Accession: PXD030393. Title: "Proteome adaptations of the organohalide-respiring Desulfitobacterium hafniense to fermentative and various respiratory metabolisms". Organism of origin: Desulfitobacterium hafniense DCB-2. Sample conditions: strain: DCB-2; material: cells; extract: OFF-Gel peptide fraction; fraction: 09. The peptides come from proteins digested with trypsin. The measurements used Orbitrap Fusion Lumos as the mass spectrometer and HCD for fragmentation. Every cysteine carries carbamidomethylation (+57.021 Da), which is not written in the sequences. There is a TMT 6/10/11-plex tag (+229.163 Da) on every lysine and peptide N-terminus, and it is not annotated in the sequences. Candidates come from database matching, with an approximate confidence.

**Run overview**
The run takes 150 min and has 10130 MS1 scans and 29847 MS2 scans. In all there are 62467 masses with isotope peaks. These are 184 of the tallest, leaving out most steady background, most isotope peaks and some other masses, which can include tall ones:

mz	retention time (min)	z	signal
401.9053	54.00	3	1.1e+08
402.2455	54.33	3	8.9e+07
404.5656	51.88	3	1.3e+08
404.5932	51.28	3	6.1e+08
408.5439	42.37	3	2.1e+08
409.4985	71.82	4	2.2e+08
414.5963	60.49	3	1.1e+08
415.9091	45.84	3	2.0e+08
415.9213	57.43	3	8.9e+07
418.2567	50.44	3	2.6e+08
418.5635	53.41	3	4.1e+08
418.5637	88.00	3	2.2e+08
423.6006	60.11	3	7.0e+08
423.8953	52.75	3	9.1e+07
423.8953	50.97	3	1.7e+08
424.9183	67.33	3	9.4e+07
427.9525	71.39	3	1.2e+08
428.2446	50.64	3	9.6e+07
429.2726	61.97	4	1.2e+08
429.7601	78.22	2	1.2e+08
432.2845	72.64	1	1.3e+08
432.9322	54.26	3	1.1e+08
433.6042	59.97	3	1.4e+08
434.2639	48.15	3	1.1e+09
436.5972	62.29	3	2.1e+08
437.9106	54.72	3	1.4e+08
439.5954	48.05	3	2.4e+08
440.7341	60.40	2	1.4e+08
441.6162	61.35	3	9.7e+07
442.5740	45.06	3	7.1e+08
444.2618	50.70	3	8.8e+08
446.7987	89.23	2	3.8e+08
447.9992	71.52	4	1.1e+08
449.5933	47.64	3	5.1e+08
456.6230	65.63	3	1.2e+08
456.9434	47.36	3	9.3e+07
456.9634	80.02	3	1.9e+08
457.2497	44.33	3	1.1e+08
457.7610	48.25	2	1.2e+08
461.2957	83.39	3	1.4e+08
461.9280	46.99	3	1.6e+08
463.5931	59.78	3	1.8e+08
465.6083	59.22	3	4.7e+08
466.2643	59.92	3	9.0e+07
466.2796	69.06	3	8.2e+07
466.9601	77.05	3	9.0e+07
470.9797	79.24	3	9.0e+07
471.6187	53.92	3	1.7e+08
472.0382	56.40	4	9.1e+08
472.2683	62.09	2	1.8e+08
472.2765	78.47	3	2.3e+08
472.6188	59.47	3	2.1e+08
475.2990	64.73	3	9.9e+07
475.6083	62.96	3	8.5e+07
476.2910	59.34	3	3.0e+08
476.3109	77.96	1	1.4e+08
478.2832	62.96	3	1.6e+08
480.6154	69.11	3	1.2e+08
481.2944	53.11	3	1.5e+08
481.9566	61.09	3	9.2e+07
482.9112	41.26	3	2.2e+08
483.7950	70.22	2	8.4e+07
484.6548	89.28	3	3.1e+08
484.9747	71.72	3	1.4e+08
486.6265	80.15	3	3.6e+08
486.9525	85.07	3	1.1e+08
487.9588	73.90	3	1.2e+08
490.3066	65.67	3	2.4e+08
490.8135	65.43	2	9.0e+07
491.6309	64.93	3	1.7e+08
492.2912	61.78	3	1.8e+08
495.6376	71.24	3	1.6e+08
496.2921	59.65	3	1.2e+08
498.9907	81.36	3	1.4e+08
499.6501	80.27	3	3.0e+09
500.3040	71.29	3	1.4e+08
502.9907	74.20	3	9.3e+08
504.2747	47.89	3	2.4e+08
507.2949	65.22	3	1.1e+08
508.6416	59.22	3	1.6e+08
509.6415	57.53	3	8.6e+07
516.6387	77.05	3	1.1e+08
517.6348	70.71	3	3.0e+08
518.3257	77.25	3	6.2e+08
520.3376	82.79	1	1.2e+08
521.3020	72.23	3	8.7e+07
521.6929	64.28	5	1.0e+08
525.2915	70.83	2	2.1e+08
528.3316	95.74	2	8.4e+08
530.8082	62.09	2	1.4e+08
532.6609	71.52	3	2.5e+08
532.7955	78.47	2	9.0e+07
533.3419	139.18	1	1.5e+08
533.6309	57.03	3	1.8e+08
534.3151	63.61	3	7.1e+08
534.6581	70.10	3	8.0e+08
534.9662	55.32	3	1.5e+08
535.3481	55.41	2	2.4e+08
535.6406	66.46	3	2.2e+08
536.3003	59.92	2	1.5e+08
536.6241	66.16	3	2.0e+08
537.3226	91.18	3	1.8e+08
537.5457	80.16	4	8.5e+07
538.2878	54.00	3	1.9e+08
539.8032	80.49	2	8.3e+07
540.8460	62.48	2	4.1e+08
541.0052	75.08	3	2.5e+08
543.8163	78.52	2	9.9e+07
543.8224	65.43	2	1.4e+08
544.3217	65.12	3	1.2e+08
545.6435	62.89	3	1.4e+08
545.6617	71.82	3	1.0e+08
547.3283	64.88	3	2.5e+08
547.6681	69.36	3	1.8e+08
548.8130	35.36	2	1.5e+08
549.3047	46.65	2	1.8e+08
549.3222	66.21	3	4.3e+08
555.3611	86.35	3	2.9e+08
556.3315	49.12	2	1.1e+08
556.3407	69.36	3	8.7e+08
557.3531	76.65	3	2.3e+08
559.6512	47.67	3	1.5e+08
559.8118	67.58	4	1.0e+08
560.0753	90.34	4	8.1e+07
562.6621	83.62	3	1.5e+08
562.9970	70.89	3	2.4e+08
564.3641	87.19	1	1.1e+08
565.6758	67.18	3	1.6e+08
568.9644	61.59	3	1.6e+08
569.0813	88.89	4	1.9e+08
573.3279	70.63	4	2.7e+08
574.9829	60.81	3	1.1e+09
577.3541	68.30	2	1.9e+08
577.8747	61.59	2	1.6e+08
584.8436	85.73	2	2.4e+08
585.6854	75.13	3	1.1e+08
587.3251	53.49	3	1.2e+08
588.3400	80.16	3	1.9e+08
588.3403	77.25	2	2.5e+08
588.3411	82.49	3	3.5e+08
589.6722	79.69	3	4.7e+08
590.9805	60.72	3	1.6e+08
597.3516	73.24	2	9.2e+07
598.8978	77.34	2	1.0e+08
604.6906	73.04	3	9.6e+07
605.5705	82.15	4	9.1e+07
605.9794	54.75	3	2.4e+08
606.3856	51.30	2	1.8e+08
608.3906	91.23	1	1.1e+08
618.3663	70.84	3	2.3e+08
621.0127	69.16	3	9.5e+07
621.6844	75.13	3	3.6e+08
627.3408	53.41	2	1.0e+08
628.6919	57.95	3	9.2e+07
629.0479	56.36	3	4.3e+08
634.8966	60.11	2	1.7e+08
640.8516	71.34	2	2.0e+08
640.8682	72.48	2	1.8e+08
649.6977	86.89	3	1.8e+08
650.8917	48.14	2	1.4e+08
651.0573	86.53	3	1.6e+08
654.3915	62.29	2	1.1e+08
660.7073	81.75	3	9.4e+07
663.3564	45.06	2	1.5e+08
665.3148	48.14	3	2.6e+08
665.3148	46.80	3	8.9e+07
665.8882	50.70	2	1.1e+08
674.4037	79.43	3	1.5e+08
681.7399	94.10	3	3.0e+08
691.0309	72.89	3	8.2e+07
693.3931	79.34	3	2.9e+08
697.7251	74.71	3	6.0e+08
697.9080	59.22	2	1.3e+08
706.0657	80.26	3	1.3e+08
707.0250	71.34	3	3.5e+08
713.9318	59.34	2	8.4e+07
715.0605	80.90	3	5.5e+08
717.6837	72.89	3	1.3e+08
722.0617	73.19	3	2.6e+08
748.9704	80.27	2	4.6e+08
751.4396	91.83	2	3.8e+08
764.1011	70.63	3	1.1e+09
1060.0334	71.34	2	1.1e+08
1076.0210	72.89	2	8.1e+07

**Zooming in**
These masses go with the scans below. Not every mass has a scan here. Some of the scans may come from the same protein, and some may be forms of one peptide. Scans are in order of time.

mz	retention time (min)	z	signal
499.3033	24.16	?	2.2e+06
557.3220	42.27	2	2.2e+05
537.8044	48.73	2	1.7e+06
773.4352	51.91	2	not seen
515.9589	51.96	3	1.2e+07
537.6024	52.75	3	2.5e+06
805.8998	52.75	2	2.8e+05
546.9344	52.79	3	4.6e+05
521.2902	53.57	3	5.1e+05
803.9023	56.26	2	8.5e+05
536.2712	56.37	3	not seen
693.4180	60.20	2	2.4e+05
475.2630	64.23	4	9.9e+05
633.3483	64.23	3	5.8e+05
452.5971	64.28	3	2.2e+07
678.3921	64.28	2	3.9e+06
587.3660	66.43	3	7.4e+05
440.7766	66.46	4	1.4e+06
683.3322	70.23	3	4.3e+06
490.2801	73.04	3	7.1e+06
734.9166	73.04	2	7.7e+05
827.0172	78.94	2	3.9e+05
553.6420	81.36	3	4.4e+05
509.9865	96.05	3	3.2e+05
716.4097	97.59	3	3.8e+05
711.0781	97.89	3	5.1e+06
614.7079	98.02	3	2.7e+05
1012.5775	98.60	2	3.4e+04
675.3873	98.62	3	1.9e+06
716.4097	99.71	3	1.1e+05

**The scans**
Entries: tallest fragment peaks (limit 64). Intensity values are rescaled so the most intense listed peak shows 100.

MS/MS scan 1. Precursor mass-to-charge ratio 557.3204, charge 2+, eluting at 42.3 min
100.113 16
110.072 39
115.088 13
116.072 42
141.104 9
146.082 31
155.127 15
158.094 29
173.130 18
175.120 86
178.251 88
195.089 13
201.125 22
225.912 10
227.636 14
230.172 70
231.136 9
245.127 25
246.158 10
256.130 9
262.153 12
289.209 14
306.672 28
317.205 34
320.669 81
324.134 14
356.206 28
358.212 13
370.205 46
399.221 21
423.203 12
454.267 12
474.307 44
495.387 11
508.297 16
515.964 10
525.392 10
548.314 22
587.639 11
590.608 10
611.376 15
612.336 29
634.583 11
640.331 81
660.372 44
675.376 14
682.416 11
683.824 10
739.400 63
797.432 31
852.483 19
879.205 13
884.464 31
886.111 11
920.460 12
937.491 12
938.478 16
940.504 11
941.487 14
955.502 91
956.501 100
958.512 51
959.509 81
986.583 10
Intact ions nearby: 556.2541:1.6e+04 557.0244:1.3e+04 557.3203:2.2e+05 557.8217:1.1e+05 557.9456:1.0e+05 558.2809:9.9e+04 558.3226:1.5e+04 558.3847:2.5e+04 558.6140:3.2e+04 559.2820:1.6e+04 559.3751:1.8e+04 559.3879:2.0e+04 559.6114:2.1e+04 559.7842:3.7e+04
Proposed sequence: SHGEVLSR
Assignment confidence: 98%
Lower-ranked matches: -
Fragment ions: 110.072 H immonium | 158.094 y1-NH3 | 175.120 y1 | 230.172 intact tag | 245.127 y2-NH3 | 262.153 y2 | 289.209 a1 | 317.205 b1 | 320.669 b4++ | 324.134 internal HGE | 358.212 y3-NH3 | 370.205 b5++ | 399.221 y7++ | 423.203 internal HGEV | 454.267 b2 | 474.307 y4 | 548.314 parent-H2O++ | 612.336 a4 | 640.331 b4 | 660.372 y6 | 739.400 b5 | 797.432 y7 | 852.483 b6

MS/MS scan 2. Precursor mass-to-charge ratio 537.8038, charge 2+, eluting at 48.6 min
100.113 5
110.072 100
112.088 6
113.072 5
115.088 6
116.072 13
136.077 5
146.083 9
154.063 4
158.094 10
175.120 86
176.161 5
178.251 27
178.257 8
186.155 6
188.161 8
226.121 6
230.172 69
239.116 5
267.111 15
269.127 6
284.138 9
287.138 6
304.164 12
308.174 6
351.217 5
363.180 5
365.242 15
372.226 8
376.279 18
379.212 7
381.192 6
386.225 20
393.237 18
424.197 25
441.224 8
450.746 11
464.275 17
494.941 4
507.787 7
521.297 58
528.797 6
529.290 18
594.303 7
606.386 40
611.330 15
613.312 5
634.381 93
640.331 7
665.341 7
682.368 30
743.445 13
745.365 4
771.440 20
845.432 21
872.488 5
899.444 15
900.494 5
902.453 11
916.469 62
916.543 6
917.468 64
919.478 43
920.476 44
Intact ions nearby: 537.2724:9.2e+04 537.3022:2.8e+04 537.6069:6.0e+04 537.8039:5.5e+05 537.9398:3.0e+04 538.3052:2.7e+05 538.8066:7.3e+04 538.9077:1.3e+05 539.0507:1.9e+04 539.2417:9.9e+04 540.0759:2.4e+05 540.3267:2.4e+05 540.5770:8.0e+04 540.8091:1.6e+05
Proposed sequence: YAGLHER
Assignment confidence: 99%
Lower-ranked matches: -
Fragment ions: 110.072 H immonium | 112.088 R-NH3 immonium | 136.077 Y immonium | 158.094 y1-NH3 | 175.120 y1 | 230.172 intact tag | 239.116 internal HE-CO | 267.111 internal HE | 287.138 y2-NH3 | 304.164 y2 | 308.174 internal GLH | 365.242 a1 | 379.212 internal AGLH | 386.225 b5++ | 393.237 b1 | 424.197 y3-NH3 | 441.224 y3 | 450.746 b6++ | 464.275 b2 | 521.297 b3 | 528.797 parent-H2O++ | 529.290 parent-NH3++ | 594.303 y5-NH3 | 606.386 a4 | 611.330 y5 | 634.381 b4 | 665.341 y6-NH3 | 682.368 y6 | 743.445 a5 | 771.440 b5

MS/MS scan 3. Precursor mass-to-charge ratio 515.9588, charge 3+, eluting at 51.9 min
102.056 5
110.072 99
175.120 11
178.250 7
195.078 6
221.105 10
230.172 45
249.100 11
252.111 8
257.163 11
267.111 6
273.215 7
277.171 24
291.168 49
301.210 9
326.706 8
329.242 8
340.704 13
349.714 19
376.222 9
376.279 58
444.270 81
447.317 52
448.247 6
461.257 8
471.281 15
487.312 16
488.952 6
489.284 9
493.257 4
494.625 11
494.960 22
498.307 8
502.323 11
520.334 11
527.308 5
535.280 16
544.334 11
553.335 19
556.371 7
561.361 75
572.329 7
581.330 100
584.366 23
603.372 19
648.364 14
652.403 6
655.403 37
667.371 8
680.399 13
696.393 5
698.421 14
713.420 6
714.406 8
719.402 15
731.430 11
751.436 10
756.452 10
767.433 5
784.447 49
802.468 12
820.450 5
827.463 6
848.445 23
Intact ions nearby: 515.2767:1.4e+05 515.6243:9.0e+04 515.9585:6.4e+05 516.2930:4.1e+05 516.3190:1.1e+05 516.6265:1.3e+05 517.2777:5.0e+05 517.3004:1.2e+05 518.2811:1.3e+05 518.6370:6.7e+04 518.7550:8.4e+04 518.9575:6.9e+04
Proposed sequence: AM(+15.99)SLAEHNAK
Assignment confidence: 99%
Lower-ranked matches: -
Fragment ions: 102.056 E immonium | 110.072 H immonium | 230.172 intact tag | 273.215 a1 | 301.210 b1 | 349.714 y4++ | 376.279 y1 | 447.317 y2 | 448.247 b2 | 471.281 b3-CH4SO | 493.257 b7++ | 494.625 parent-CH4SO+++ | 535.280 b3 | 544.334 y3-NH3 | 561.361 y3 | 584.366 b4-CH4SO | 648.364 b4 | 655.403 b5-CH4SO | 698.421 y4 | 719.402 b5 | 784.447 b6-CH4SO | 820.450 a6 | 827.463 y5 | 848.445 b6

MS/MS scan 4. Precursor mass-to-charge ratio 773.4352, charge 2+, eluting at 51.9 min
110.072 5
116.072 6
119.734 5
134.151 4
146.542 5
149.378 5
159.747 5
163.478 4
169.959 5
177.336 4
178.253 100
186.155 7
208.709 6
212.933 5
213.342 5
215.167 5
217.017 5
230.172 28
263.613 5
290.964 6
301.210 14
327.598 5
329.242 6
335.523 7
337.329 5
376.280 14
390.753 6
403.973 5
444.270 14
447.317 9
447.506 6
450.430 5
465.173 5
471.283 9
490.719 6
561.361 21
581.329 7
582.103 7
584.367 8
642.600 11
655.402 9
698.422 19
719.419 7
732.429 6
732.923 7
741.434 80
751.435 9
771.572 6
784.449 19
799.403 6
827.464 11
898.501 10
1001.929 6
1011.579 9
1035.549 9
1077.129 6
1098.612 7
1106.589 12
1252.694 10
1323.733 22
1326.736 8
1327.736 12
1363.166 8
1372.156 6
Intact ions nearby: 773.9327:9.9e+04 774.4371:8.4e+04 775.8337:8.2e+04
Same neutral mass as scan 3, at another charge and at about the same time. The peaks in common include scan 3's b1, y1, y2, y3, y4 and y5.
Proposed sequence: AM(+15.99)SLAEHNAK
Assignment confidence: 99%
Lower-ranked matches: -
Fragment ions: 110.072 H immonium | 230.172 intact tag | 301.210 b1 | 376.280 y1 | 447.317 y2 | 471.283 b3-CH4SO | 561.361 y3 | 584.367 b4-CH4SO | 655.402 b5-CH4SO | 698.422 y4 | 741.434 parent-CH4SO++ | 784.449 b6-CH4SO | 827.464 y5 | 898.501 y6 | 1011.579 y7 | 1035.549 b8-CH4SO | 1098.612 y8 | 1106.589 b9-CH4SO

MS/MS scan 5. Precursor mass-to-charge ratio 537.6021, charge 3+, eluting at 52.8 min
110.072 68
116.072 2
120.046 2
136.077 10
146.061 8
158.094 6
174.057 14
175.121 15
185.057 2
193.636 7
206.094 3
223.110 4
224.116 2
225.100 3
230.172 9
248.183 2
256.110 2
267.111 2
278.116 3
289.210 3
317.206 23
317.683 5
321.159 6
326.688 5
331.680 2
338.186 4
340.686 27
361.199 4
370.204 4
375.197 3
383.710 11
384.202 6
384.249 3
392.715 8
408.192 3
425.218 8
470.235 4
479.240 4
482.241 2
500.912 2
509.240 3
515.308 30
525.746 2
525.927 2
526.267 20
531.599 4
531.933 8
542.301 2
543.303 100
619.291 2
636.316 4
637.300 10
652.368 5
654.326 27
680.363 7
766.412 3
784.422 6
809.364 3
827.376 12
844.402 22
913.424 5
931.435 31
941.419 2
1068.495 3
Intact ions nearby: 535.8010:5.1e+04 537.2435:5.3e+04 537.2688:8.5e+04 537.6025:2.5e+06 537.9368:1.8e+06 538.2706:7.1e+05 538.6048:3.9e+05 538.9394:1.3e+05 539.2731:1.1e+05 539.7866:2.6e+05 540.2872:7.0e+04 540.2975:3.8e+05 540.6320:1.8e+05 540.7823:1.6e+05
Proposed sequence: SPEHSW(+3.99)QTSYR
Assignment confidence: 90%
Lower-ranked matches: -
Fragment ions: 110.072 H immonium | 136.077 Y immonium | 158.094 y1-NH3 | 175.121 y1 | 225.100 internal HS | 230.172 intact tag | 267.111 internal EH | 278.116 internal SW(+3.99) | 289.210 a1 | 317.206 b1 | 321.159 y2-NH3 | 331.680 b4-H2O++ | 338.186 y2 | 340.686 b4++ | 375.197 b5-H2O++ | 384.202 b5++ | 408.192 y3-NH3 | 425.218 y3 | 470.235 b6-H2O++ | 479.240 b6++ | 509.240 y4-NH3 | 515.308 a3 | 525.746 y8-H2O++ | 526.267 y4 | 531.599 parent-H2O+++ | 543.303 b3 | 636.316 y5-H2O | 652.368 a4 | 654.326 y5 | 680.363 b4 | 827.376 y6-NH3 | 844.402 y6 | 913.424 y7-H2O | 931.435 y7 | 1068.495 y8

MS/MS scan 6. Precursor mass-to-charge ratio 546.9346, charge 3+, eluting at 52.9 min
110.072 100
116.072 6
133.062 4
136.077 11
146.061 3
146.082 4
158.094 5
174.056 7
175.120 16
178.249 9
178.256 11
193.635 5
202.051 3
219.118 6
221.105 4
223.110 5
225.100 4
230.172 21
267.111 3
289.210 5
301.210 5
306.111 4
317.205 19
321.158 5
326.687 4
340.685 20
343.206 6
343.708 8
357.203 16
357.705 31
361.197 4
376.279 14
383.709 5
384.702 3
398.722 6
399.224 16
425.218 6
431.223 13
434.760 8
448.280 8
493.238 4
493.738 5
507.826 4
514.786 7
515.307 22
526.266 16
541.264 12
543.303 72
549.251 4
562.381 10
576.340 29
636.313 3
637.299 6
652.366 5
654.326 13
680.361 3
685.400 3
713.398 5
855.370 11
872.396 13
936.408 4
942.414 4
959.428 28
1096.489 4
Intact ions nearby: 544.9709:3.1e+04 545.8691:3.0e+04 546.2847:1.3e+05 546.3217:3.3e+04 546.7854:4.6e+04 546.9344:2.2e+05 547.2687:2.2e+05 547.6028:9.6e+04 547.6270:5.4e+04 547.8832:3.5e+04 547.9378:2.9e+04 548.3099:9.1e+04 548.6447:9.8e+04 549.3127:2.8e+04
Relative to scan 5, the neutral mass is about 28.00 Da heavier. Recurring here: scan 5's b1, b3, b4, b4++, y1, y3, y4 and y5. Shifted by that mass, divided by the ion's charge: that scan's b6++ to 493.238, y6 to 872.396, y7 to 959.428, y8 to 1096.489.
Proposed sequence: SPEHSW(+31.99)QTSYR
Assignment confidence: 90%
Lower-ranked matches: -
Fragment ions: 110.072 H immonium | 136.077 Y immonium | 158.094 y1-NH3 | 175.120 y1 | 225.100 internal HS | 230.172 intact tag | 267.111 internal EH | 289.210 a1 | 306.111 internal SW(+31.99) | 317.205 b1 | 321.158 y2-NH3 | 340.685 b4++ | 425.218 y3 | 493.238 b6++ | 493.738 b6++ iso1 | 515.307 a3 | 526.266 y4 | 543.303 b3 | 636.313 y5-H2O | 637.299 y5-NH3 | 652.366 a4 | 654.326 y5 | 680.361 b4 | 855.370 y6-NH3 | 872.396 y6 | 959.428 y7 | 1096.489 y8

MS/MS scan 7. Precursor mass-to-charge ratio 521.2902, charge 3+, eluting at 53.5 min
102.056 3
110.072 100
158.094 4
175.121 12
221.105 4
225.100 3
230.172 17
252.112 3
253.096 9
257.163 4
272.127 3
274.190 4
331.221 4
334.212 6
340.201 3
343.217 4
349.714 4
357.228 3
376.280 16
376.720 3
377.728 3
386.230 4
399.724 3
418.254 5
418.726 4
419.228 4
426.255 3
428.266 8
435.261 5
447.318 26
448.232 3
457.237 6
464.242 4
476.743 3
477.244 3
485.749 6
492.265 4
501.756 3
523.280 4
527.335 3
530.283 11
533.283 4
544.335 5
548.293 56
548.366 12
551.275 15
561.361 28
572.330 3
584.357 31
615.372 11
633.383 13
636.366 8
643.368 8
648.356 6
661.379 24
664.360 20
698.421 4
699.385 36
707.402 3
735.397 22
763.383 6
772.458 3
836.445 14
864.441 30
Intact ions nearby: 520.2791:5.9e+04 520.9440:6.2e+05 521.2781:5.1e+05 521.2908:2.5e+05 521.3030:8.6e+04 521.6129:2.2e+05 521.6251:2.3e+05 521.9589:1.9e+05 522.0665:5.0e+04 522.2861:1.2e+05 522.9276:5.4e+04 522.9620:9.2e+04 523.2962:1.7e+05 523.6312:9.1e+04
Relative to scan 4, this peptide measures about 15.99 Da heavier. Shared peaks include that scan's y1, y2, y3 and y4.
Proposed sequence: AM(+31.99)SLAEHNAK
Assignment confidence: 90%
Lower-ranked matches: -
Fragment ions: 102.056 E immonium | 110.072 H immonium | 230.172 intact tag | 252.112 internal HN | 349.714 y4++ | 376.280 y1 | 447.318 y2 | 464.242 b2 | 523.280 a3 | 544.335 y3-NH3 | 551.275 b3 | 561.361 y3 | 636.366 a4 | 664.360 b4 | 698.421 y4 | 707.402 a5 | 735.397 b5 | 836.445 a6 | 864.441 b6

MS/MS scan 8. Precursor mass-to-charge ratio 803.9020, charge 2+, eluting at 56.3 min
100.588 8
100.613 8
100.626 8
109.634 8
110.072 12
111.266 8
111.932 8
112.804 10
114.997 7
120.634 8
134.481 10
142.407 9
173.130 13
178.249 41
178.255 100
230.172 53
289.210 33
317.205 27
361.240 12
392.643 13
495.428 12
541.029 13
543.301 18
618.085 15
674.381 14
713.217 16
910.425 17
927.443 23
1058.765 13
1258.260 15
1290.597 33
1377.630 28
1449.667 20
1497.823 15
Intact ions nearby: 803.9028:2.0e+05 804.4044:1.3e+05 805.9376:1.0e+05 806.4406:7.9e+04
Compared with scan 5, this peptide measures about 4.00 Da lighter. The peaks in common include that scan's b1 and b3. Shifted by that mass: scan 5's y7 to 927.443.
Proposed sequence: SPEHSWQTSYR
Assignment confidence: 90%
Lower-ranked matches: -
Fragment ions: 110.072 H immonium | 230.172 intact tag | 289.210 a1 | 317.205 b1 | 543.301 b3 | 927.443 y7 | 1290.597 y10

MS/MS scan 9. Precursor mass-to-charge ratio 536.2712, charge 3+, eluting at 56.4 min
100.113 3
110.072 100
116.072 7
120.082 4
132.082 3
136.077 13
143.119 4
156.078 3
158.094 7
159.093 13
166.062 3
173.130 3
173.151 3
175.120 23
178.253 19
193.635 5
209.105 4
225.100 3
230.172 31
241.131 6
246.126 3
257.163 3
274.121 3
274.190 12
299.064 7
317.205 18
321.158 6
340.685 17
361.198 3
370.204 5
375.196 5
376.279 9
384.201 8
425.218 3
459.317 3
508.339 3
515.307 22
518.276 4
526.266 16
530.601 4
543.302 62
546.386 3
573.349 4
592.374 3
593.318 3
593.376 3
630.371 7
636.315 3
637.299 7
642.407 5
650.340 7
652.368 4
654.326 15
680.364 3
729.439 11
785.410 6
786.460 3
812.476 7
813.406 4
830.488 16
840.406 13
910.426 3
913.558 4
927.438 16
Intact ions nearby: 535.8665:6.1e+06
Same neutral mass as scan 8, in a different charge state and at about the same time. Shared peaks include scan 8's b1, b3 and y7.
Proposed sequence: SPEHSWQTSYR
Assignment confidence: 99%
Lower-ranked matches: -
Fragment ions: 110.072 H immonium | 136.077 Y immonium | 158.094 y1-NH3 | 159.093 W immonium | 175.120 y1 | 225.100 internal HS | 230.172 intact tag | 246.126 internal SW-CO | 274.121 internal SW | 317.205 b1 | 321.158 y2-NH3 | 340.685 b4++ | 375.196 b5-H2O++ | 384.201 b5++ | 425.218 y3 | 515.307 a3 | 526.266 y4 | 543.302 b3 | 636.315 y5-H2O | 637.299 y5-NH3 | 652.368 a4 | 654.326 y5 | 680.364 b4 | 840.406 y6 | 927.438 y7

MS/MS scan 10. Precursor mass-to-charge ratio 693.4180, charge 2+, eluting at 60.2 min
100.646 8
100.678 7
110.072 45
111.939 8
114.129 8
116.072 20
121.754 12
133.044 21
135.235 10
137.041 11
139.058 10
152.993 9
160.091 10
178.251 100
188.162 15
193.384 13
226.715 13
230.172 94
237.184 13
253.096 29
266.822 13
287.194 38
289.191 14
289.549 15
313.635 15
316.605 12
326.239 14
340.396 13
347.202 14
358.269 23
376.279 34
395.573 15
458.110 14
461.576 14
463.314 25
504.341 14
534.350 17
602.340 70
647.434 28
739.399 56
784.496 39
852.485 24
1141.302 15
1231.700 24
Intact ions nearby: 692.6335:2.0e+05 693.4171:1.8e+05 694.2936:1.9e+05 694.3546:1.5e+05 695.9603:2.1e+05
Proposed sequence: GVTDHLASK
Assignment confidence: 99%
Lower-ranked matches: -
Fragment ions: 110.072 H immonium | 230.172 intact tag | 287.194 b1 | 358.269 a2 | 376.279 y1 | 463.314 y2 | 534.350 y3 | 602.340 b4 | 647.434 y4 | 739.399 b5 | 784.496 y5 | 852.485 b6

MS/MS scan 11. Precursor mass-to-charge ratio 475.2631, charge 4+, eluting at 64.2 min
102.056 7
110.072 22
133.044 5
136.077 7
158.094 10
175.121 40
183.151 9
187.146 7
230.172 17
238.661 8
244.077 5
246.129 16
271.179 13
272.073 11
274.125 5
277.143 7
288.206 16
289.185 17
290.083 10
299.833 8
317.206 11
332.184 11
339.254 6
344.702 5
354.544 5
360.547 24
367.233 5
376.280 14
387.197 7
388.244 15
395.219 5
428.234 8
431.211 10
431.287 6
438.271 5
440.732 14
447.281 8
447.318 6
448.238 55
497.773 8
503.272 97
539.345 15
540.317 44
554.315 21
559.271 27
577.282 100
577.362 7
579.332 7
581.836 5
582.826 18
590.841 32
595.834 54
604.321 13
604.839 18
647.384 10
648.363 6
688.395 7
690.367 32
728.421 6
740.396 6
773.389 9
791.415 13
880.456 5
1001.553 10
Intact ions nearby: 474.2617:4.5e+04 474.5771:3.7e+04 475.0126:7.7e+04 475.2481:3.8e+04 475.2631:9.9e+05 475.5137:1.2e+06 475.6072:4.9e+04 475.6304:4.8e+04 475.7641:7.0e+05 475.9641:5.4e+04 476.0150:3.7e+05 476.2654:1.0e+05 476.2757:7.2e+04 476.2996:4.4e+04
Proposed sequence: SADTHRPITIECLR
Assignment confidence: 99%
Lower-ranked matches: -
Fragment ions: 102.056 E immonium | 110.072 H immonium | 133.044 C(cam) immonium | 158.094 y1-NH3 | 175.121 y1 | 230.172 intact tag | 246.129 internal CL-CO | 271.179 y2-NH3 | 272.073 internal EC-H2O | 274.125 internal CL | 288.206 y2 | 290.083 internal EC | 299.833 b6+++ | 317.206 b1 | 332.184 b7+++ | 388.244 b2 | 395.219 internal THR | 431.211 y3-NH3 | 440.732 b6-NH3++ | 448.238 y3 | 497.773 b7++ | 503.272 b3 | 554.315 b8++ | 559.271 y4-H2O | 577.282 y4 | 579.332 y9++ | 595.834 b9-H2O++ | 604.321 b4 | 604.839 b9++ | 690.367 y5 | 791.415 y6 | 880.456 b6-NH3 | 1001.553 y8

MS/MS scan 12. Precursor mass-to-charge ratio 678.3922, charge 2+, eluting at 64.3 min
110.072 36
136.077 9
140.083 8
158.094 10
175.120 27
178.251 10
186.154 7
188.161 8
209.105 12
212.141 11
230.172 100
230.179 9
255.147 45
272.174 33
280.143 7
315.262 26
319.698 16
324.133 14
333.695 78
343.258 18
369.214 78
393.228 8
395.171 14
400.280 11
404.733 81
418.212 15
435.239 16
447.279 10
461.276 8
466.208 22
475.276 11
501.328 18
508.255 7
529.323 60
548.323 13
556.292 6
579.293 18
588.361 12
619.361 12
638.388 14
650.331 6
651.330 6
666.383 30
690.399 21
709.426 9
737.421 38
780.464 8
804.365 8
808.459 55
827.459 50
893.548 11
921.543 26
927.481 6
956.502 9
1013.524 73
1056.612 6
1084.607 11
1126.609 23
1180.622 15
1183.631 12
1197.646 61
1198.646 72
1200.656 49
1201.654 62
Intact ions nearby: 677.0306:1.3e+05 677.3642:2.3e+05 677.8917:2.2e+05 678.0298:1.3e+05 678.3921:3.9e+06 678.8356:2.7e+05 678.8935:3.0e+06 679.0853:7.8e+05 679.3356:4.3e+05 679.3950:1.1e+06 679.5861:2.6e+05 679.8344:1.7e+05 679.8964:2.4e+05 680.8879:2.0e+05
Proposed sequence: IGEHAAIYPR
Assignment confidence: 99%
Lower-ranked matches: -
Fragment ions: 110.072 H immonium | 136.077 Y immonium | 158.094 y1-NH3 | 175.120 y1 | 209.105 internal HA | 230.172 intact tag | 255.147 y2-NH3 | 272.174 y2 | 280.143 internal HAA | 315.262 a1 | 324.133 internal GEH | 343.258 b1 | 369.214 b5++ | 393.228 internal HAAI | 395.171 internal GEHA | 400.280 b2 | 404.733 b6++ | 418.212 y3-NH3 | 435.239 y3 | 461.276 b7++ | 501.328 a3 | 529.323 b3 | 548.323 y4 | 619.361 y5 | 638.388 a4 | 666.383 b4 | 690.399 y6 | 709.426 a5 | 737.421 b5 | 780.464 a6 | 808.459 b6 | 827.459 y7 | 893.548 a7 | 921.543 b7 | 956.502 y8 | 1013.524 y9 | 1056.612 a8 | 1084.607 b8

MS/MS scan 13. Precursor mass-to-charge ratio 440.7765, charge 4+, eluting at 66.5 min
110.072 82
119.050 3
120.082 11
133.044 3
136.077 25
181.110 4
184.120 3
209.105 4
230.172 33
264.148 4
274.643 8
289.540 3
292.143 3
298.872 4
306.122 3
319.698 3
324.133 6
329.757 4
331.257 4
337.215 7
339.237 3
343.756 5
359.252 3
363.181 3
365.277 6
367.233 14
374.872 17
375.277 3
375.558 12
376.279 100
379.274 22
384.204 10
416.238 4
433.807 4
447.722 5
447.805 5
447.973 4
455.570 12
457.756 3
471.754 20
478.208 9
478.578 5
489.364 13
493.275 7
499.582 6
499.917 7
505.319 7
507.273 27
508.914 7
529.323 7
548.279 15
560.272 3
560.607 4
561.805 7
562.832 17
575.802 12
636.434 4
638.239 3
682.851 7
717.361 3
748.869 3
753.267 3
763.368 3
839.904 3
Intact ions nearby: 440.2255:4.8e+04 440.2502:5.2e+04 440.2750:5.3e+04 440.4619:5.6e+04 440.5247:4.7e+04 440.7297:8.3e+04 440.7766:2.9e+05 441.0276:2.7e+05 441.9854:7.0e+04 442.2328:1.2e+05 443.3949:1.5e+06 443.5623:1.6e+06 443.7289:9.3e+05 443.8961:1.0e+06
Proposed sequence: KVAHDDFIK
Assignment confidence: 99%
Lower-ranked matches: -
Fragment ions: 110.072 H immonium | 120.082 F immonium | 181.110 internal AH-CO | 209.105 internal AH | 230.172 intact tag | 298.872 b4+++ | 324.133 internal AHD | 337.215 b5+++ | 343.756 b2++ | 359.252 y1-NH3 | 367.233 y4-H2O++ | 375.558 b6+++ | 376.279 y1 | 379.274 b3++ | 447.805 b4++ | 489.364 y2 | 493.275 y6-H2O++ | 505.319 b5++ | 562.832 b6++ | 636.434 y3

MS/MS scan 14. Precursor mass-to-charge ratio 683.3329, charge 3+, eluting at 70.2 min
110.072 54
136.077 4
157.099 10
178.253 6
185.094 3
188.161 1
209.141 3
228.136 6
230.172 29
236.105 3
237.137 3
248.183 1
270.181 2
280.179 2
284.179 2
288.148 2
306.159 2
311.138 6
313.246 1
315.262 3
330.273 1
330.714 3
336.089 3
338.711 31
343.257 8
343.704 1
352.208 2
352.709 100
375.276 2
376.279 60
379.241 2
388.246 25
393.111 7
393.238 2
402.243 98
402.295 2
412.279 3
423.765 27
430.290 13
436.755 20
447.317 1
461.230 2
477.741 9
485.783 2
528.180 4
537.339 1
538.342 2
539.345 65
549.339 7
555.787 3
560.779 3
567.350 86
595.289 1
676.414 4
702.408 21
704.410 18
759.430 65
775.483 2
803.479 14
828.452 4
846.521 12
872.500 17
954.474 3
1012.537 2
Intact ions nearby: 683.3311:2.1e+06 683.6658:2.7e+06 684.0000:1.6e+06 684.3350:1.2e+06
Proposed sequence: unassigned

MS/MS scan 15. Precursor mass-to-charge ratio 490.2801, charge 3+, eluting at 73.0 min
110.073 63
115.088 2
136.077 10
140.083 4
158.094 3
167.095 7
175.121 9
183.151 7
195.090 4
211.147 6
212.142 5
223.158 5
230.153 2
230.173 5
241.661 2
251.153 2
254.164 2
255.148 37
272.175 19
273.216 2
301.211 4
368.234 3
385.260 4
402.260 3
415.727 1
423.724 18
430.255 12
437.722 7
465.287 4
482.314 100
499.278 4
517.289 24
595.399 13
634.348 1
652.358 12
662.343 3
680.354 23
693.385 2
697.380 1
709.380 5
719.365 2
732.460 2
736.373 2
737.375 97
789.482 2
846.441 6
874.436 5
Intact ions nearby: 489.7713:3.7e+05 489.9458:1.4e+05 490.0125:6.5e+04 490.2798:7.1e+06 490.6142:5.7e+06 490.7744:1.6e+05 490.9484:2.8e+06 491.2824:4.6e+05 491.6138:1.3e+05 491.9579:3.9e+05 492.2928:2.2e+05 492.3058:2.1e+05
Proposed sequence: AESYGHIPLPR
Assignment confidence: 99%
Lower-ranked matches: -
Fragment ions: 110.073 H immonium | 136.077 Y immonium | 158.094 y1-NH3 | 167.095 internal GH-CO | 175.121 y1 | 183.151 internal IP-CO | 195.090 internal GH | 211.147 internal IP | 223.158 internal HI-CO | 230.173 intact tag | 241.661 y4++ | 251.153 internal HI | 254.164 y2-H2O | 255.148 y2-NH3 | 272.175 y2 | 273.216 a1 | 301.211 b1 | 368.234 y3-NH3 | 385.260 y3 | 402.260 a2 | 430.255 b2 | 437.722 b6++ | 465.287 y4-NH3 | 482.314 y4 | 499.278 b3-H2O | 517.289 b3 | 595.399 y5 | 652.358 a4 | 662.343 b4-H2O | 680.354 b4 | 709.380 a5 | 719.365 b5-H2O | 732.460 y6 | 737.375 b5 | 789.482 y7 | 846.441 a6 | 874.436 b6

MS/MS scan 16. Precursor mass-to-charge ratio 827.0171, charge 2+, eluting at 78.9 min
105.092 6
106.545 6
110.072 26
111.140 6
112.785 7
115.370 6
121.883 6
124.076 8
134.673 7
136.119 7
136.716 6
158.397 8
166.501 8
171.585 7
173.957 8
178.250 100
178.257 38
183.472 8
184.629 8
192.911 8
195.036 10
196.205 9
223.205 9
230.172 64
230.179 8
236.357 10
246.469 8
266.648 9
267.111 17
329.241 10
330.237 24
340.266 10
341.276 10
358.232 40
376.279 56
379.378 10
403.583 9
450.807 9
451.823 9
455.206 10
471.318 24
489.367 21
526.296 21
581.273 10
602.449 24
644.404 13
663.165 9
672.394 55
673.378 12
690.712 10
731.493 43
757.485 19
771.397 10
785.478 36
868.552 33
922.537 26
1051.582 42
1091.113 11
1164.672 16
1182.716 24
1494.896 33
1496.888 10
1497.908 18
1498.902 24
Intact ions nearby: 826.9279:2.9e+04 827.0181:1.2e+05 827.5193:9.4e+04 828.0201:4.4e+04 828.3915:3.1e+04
Proposed sequence: QISNIHEIIK
Assignment confidence: 99%
Lower-ranked matches: -
Fragment ions: 110.072 H immonium | 230.172 intact tag | 267.111 internal HE | 330.237 a1 | 358.232 b1 | 376.279 y1 | 471.318 b2 | 489.367 y2 | 526.296 b7++ | 602.449 y3 | 672.394 b4 | 731.493 y4 | 757.485 a5 | 785.478 b5 | 868.552 y5 | 922.537 b6 | 1051.582 b7 | 1164.672 b8 | 1182.716 y8

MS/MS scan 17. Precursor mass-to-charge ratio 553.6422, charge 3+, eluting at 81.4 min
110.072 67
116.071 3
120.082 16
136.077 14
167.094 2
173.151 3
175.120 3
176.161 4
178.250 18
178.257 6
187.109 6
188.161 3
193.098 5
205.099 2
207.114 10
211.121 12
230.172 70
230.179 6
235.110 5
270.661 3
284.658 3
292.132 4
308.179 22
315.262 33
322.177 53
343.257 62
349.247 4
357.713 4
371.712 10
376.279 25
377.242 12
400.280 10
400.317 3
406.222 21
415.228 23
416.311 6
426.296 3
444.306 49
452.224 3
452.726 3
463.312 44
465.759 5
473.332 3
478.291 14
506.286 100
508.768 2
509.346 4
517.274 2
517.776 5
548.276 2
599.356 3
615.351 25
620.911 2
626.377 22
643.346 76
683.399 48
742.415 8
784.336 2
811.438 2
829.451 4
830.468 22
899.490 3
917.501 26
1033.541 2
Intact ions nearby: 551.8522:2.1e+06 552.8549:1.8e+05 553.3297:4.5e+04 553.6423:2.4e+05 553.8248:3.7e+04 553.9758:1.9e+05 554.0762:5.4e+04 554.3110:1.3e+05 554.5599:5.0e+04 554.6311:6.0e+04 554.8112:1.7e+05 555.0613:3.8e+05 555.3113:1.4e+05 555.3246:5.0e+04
Proposed sequence: FEHVSFGYSK
Assignment confidence: 99%
Lower-ranked matches: -
Fragment ions: 110.072 H immonium | 120.082 F immonium | 136.077 Y immonium | 187.109 internal VS | 205.099 internal FG | 207.114 internal SF-CO | 230.172 intact tag | 235.110 internal SF | 292.132 internal SFG | 322.177 b3++ | 349.247 a1 | 371.712 b4++ | 376.279 y1 | 377.242 b1 | 406.222 b5-H2O++ | 415.228 b5++ | 463.312 y2 | 478.291 a2 | 506.286 b2 | 517.274 b7++ | 615.351 a3 | 626.377 y3 | 643.346 b3 | 683.399 y4 | 742.415 b4 | 811.438 b5-H2O | 829.451 b5 | 830.468 y5 | 899.490 y6-H2O | 917.501 y6 | 1033.541 b7

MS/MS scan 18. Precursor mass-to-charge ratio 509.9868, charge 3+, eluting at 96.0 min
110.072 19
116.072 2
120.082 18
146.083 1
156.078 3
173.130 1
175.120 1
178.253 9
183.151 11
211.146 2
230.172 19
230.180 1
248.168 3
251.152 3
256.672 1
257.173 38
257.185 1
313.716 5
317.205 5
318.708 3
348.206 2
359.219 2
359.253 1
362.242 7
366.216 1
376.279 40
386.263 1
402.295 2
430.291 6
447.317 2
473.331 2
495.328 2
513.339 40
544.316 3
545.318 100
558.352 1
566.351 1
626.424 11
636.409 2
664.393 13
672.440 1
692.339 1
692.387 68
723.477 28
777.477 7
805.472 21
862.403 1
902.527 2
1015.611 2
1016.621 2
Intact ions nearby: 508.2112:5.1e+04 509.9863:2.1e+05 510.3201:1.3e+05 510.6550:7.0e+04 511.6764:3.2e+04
Proposed sequence: SLDFIPLHK
Assignment confidence: 99%
Lower-ranked matches: -
Fragment ions: 110.072 H immonium | 120.082 F immonium | 183.151 internal IP-CO | 211.146 internal IP | 230.172 intact tag | 251.152 internal LH | 257.173 y2++ | 313.716 y3++ | 317.205 b1 | 348.206 internal PLH | 359.253 y1-NH3 | 362.242 y4++ | 376.279 y1 | 402.295 a2 | 430.291 b2 | 495.328 y2-H2O | 513.339 y2 | 545.318 b3 | 626.424 y3 | 664.393 a4 | 692.387 b4 | 723.477 y4 | 777.477 a5 | 805.472 b5 | 902.527 b6 | 1015.611 b7 | 1016.621 b7 iso1

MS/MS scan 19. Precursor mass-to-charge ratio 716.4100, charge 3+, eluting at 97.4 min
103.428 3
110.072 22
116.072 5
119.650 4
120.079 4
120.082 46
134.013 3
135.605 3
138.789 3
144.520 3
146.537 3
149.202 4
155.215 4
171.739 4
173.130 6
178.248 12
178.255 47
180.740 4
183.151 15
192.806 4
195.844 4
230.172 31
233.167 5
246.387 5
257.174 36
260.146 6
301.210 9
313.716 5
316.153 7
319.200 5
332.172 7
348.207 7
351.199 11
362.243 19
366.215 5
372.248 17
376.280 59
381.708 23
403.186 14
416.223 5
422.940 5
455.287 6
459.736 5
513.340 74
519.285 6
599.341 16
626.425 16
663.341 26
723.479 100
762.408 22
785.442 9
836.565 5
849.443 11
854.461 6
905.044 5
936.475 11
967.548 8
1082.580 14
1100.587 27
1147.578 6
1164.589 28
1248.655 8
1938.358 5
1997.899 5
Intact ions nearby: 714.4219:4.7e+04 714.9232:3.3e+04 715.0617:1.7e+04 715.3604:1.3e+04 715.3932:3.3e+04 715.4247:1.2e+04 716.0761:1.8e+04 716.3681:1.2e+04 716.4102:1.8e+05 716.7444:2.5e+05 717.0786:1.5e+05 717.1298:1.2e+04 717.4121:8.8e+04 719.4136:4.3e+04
Compared with scan 18, the neutral mass is about 619.27 Da heavier. Recurring here: that scan's y1, y2, y2++, y3, y3++, y4 and y4++. Moved by the same mass: scan 18's b1 to 936.475 (b7 here), b3 to 1164.589 (b9 here).
Proposed sequence: AAM(+31.99)QVSSLDFIPLHK
Assignment confidence: 90%
Lower-ranked matches: -
Fragment ions: 110.072 H immonium | 120.082 F immonium | 230.172 intact tag | 257.174 y2++ | 301.210 b1 | 313.716 y3++ | 316.153 internal SLD | 348.207 internal PLH | 362.243 y4++ | 372.248 b2 | 376.280 y1 | 403.186 internal SSLD | 513.340 y2 | 626.425 y3 | 663.341 b4 | 723.479 y4 | 762.408 b5 | 836.565 y5 | 849.443 b6 | 936.475 b7 | 1164.589 b9

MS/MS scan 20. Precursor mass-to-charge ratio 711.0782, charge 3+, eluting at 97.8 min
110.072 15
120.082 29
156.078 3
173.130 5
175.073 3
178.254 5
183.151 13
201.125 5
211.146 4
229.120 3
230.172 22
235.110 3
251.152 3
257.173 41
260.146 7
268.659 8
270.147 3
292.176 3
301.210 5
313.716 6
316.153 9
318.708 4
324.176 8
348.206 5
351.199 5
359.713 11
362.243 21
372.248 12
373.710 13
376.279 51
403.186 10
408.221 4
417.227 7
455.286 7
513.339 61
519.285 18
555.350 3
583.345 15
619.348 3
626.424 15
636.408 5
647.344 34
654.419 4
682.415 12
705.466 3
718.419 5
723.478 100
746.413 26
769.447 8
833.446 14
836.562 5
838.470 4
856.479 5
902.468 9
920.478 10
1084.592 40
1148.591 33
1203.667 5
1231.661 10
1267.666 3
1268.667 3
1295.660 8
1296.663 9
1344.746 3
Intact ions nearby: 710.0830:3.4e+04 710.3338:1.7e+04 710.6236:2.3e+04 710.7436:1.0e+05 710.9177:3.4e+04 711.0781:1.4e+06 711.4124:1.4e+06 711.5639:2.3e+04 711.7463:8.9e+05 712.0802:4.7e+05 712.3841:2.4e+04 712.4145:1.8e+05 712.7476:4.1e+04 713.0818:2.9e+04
Against scan 19, the neutral mass is about 16.00 Da lighter. Shared peaks include scan 19's y1, y2, y2++, y3, y3++, y4, y4++ and y5. Moved by the same mass: scan 19's b4 to 647.344, b5 to 746.413, b6 to 833.446, b7 to 920.478, b9 to 1148.591.
Proposed sequence: AAM(+15.99)QVSSLDFIPLHK
Assignment confidence: 99%
Lower-ranked matches: -
Fragment ions: 110.072 H immonium | 120.082 F immonium | 173.130 internal SL-CO | 175.073 internal SS | 183.151 internal IP-CO | 201.125 internal SL | 211.146 internal IP | 229.120 internal LD | 230.172 intact tag | 251.152 internal LH | 257.173 y2++ | 301.210 b1 | 313.716 y3++ | 316.153 internal SLD | 348.206 internal PLH | 362.243 y4++ | 372.248 b2 | 376.279 y1 | 403.186 internal SSLD | 455.286 b3-CH4SO | 513.339 y2 | 519.285 b3 | 583.345 b4-CH4SO | 619.348 a4 | 626.424 y3 | 647.344 b4 | 682.415 b5-CH4SO | 705.466 y4-H2O | 718.419 a5 | 723.478 y4 | 746.413 b5 | 769.447 b6-CH4SO | 833.446 b6 | 836.562 y5 | 856.479 b7-CH4SO | 902.468 b7-H2O | 920.478 b7 | 1084.592 b9-CH4SO | 1148.591 b9 | 1231.661 b10-CH4SO | 1267.666 a10 | 1268.667 a10 iso1 | 1295.660 b10 | 1296.663 b10 iso1 | 1344.746 b11-CH4SO

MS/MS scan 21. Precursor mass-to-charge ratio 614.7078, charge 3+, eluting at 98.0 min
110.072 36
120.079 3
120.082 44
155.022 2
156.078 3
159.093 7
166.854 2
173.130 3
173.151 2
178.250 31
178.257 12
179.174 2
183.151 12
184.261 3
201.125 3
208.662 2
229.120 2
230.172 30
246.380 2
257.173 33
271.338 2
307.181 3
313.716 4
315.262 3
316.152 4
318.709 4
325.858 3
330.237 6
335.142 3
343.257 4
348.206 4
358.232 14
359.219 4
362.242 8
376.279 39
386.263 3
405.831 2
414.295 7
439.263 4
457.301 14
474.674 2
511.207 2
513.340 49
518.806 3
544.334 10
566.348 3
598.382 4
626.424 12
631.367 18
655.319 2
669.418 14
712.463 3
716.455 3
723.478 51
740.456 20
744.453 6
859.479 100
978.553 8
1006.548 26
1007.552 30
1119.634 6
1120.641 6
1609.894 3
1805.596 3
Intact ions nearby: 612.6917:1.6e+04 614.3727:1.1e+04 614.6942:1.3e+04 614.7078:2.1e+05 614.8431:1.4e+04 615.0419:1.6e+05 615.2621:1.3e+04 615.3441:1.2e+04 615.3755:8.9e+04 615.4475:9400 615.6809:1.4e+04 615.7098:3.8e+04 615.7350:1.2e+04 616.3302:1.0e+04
Compared with scan 18, this peptide measures about 314.16 Da heavier. Shared peaks include that scan's y1, y2, y2++, y3, y3++, y4 and y4++. Moved by the same mass: that scan's b1 to 631.367 (b4 here), b2 to 744.453 (b5 here), b3 to 859.479 (b6 here), b4 to 1006.548 (b7 here), b5 to 1119.634 (b8 here).
Proposed sequence: QVSSLDFIPLHK
Assignment confidence: 99%
Lower-ranked matches: -
Fragment ions: 110.072 H immonium | 120.082 F immonium | 173.130 internal SL-CO | 201.125 internal SL | 229.120 internal LD | 230.172 intact tag | 257.173 y2++ | 313.716 y3++ | 316.152 internal SLD | 330.237 a1 | 348.206 internal PLH | 358.232 b1 | 362.242 y4++ | 376.279 y1 | 457.301 b2 | 513.340 y2 | 544.334 b3 | 626.424 y3 | 631.367 b4 | 716.455 a5 | 723.478 y4 | 744.453 b5 | 859.479 b6 | 978.553 a7 | 1006.548 b7 | 1007.552 b7 iso1 | 1119.634 b8 | 1120.641 b8 iso1

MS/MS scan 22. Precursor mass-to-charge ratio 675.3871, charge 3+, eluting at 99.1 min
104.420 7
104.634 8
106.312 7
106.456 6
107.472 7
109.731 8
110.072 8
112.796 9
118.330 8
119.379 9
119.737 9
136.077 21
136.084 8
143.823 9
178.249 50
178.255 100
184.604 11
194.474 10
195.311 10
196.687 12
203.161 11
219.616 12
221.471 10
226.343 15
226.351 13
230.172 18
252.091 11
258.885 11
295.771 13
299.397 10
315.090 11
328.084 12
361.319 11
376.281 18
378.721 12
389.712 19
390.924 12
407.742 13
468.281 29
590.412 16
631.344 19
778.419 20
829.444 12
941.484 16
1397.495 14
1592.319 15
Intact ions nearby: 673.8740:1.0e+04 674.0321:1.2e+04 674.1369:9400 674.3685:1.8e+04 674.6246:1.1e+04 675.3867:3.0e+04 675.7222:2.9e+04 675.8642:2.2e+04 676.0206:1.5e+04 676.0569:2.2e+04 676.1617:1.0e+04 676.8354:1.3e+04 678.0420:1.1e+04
Proposed sequence: THYFYPPLADLTK
Assignment confidence: 99%
Lower-ranked matches: -
Fragment ions: 110.072 H immonium | 136.077 Y immonium | 230.172 intact tag | 376.281 y1 | 389.712 b4++ | 468.281 b2 | 590.412 y3 | 631.344 b3 | 778.419 b4 | 941.484 b5

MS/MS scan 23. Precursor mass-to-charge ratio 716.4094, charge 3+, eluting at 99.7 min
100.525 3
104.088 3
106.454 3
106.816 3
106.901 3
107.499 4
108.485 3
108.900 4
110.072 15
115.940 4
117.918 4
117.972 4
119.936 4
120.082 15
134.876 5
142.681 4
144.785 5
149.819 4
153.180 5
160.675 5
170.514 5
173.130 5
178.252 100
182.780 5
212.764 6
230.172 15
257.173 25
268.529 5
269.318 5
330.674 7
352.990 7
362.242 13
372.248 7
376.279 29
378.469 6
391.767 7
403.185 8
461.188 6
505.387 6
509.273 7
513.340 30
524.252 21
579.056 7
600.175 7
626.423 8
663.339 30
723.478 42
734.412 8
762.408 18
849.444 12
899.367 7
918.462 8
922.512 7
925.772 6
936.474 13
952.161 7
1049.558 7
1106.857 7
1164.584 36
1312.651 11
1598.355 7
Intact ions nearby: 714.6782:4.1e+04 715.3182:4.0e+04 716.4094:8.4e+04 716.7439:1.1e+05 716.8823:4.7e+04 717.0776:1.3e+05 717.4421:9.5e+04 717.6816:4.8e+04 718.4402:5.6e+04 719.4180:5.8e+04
Same precursor as scan 19, but 2 min later. Recurring here: scan 19's b7, b9, y1, y2, y2++, y3, y4 and y4++.
Proposed sequence: AAM(+31.99)QVSSLDFIPLHK
Assignment confidence: 90%
Lower-ranked matches: -
Fragment ions: 110.072 H immonium | 120.082 F immonium | 230.172 intact tag | 257.173 y2++ | 362.242 y4++ | 372.248 b2 | 376.279 y1 | 403.185 internal SSLD | 513.340 y2 | 626.423 y3 | 663.339 b4 | 723.478 y4 | 734.412 a5 | 762.408 b5 | 849.444 b6 | 918.462 b7-H2O | 936.474 b7 | 1049.558 b8 | 1164.584 b9

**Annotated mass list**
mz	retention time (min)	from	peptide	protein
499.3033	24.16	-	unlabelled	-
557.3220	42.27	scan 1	SHGEVLSR	ABC transporter related (B8FRD7)
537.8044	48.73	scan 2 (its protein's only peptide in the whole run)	YAGLHER	Arginase (B8FW33) (rests on one peptide)
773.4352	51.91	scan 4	AM(+15.99)SLAEHNAK	Peptidase U62 modulator of DNA gyrase (B8FT81)
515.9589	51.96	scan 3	AM(+15.99)SLAEHNAK	Peptidase U62 modulator of DNA gyrase (B8FT81)
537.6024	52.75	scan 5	SPEHSW(+3.99)QTSYR	Peptidase U62 modulator of DNA gyrase (B8FT81)
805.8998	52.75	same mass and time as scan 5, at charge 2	SPEHSW(+3.99)QTSYR	Peptidase U62 modulator of DNA gyrase (B8FT81)
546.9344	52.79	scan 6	SPEHSW(+31.99)QTSYR	Peptidase U62 modulator of DNA gyrase (B8FT81)
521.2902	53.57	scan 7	AM(+31.99)SLAEHNAK	Peptidase U62 modulator of DNA gyrase (B8FT81)
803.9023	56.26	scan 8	SPEHSWQTSYR	Peptidase U62 modulator of DNA gyrase (B8FT81)
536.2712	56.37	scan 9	SPEHSWQTSYR	Peptidase U62 modulator of DNA gyrase (B8FT81)
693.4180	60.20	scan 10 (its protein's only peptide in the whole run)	GVTDHLASK	deoB (rests on one peptide)
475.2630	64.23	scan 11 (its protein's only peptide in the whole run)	SADTHRPITIECLR	RNA methyltransferase, TrmA family (B8FPA8) (rests on one peptide)
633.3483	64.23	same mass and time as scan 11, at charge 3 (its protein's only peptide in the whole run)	SADTHRPITIECLR	RNA methyltransferase, TrmA family (B8FPA8) (rests on one peptide)
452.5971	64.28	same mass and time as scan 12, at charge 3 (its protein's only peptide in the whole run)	IGEHAAIYPR	UDP-3-O-(3-hydroxymyristoyl)-like protein (B8FWK5) (rests on one peptide)
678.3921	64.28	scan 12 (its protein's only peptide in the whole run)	IGEHAAIYPR	UDP-3-O-(3-hydroxymyristoyl)-like protein (B8FWK5) (rests on one peptide)
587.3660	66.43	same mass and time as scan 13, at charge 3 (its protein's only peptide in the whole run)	KVAHDDFIK	Hemerythrin-like metal-binding protein (B8FZG8) (rests on one peptide)
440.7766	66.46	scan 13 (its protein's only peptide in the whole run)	KVAHDDFIK	Hemerythrin-like metal-binding protein (B8FZG8) (rests on one peptide)
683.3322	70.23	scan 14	unlabelled	-
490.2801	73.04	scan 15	AESYGHIPLPR	Peptidase U62 modulator of DNA gyrase (B8FT81)
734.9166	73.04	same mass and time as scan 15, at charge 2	AESYGHIPLPR	Peptidase U62 modulator of DNA gyrase (B8FT81)
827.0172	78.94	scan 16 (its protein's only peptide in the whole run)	QISNIHEIIK	Transcriptional regulator, XRE family (B8FRE4) (rests on one peptide)
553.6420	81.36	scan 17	FEHVSFGYSK	ABC transporter related (B8FRD7)
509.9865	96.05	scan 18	SLDFIPLHK	DNA binding domain protein, excisionase family (B8FWR4)
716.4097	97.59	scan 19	AAM(+31.99)QVSSLDFIPLHK	DNA binding domain protein, excisionase family (B8FWR4)
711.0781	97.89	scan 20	AAM(+15.99)QVSSLDFIPLHK	DNA binding domain protein, excisionase family (B8FWR4)
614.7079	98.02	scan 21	QVSSLDFIPLHK	DNA binding domain protein, excisionase family (B8FWR4)
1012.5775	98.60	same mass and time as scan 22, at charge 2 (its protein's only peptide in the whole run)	THYFYPPLADLTK	Cytoplasmic chaperone TorD family protein (B8FXT7) (rests on one peptide)
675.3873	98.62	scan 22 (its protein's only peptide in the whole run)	THYFYPPLADLTK	Cytoplasmic chaperone TorD family protein (B8FXT7) (rests on one peptide)
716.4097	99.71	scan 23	AAM(+31.99)QVSSLDFIPLHK	DNA binding domain protein, excisionase family (B8FWR4)

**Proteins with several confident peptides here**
- Scans 1 and 17: 2 peptides of ABC transporter related (Dhaf_2015, B8FRD7). These scans cover residues 165-172 and 391-400 of its 631 residues.
- Scans 3, 4, 5, 6, 7, 8, 9 and 15: 3 peptides of Peptidase U62 modulator of DNA gyrase (Dhaf_4088, B8FT81). These scans cover residues 87-96, 146-156 and 347-357 of its 498 residues.
- Scans 18, 19, 20, 21 and 23: 3 peptides of DNA binding domain protein, excisionase family (Dhaf_4561, B8FWR4). These scans cover residues 270-284 of its 335 residues.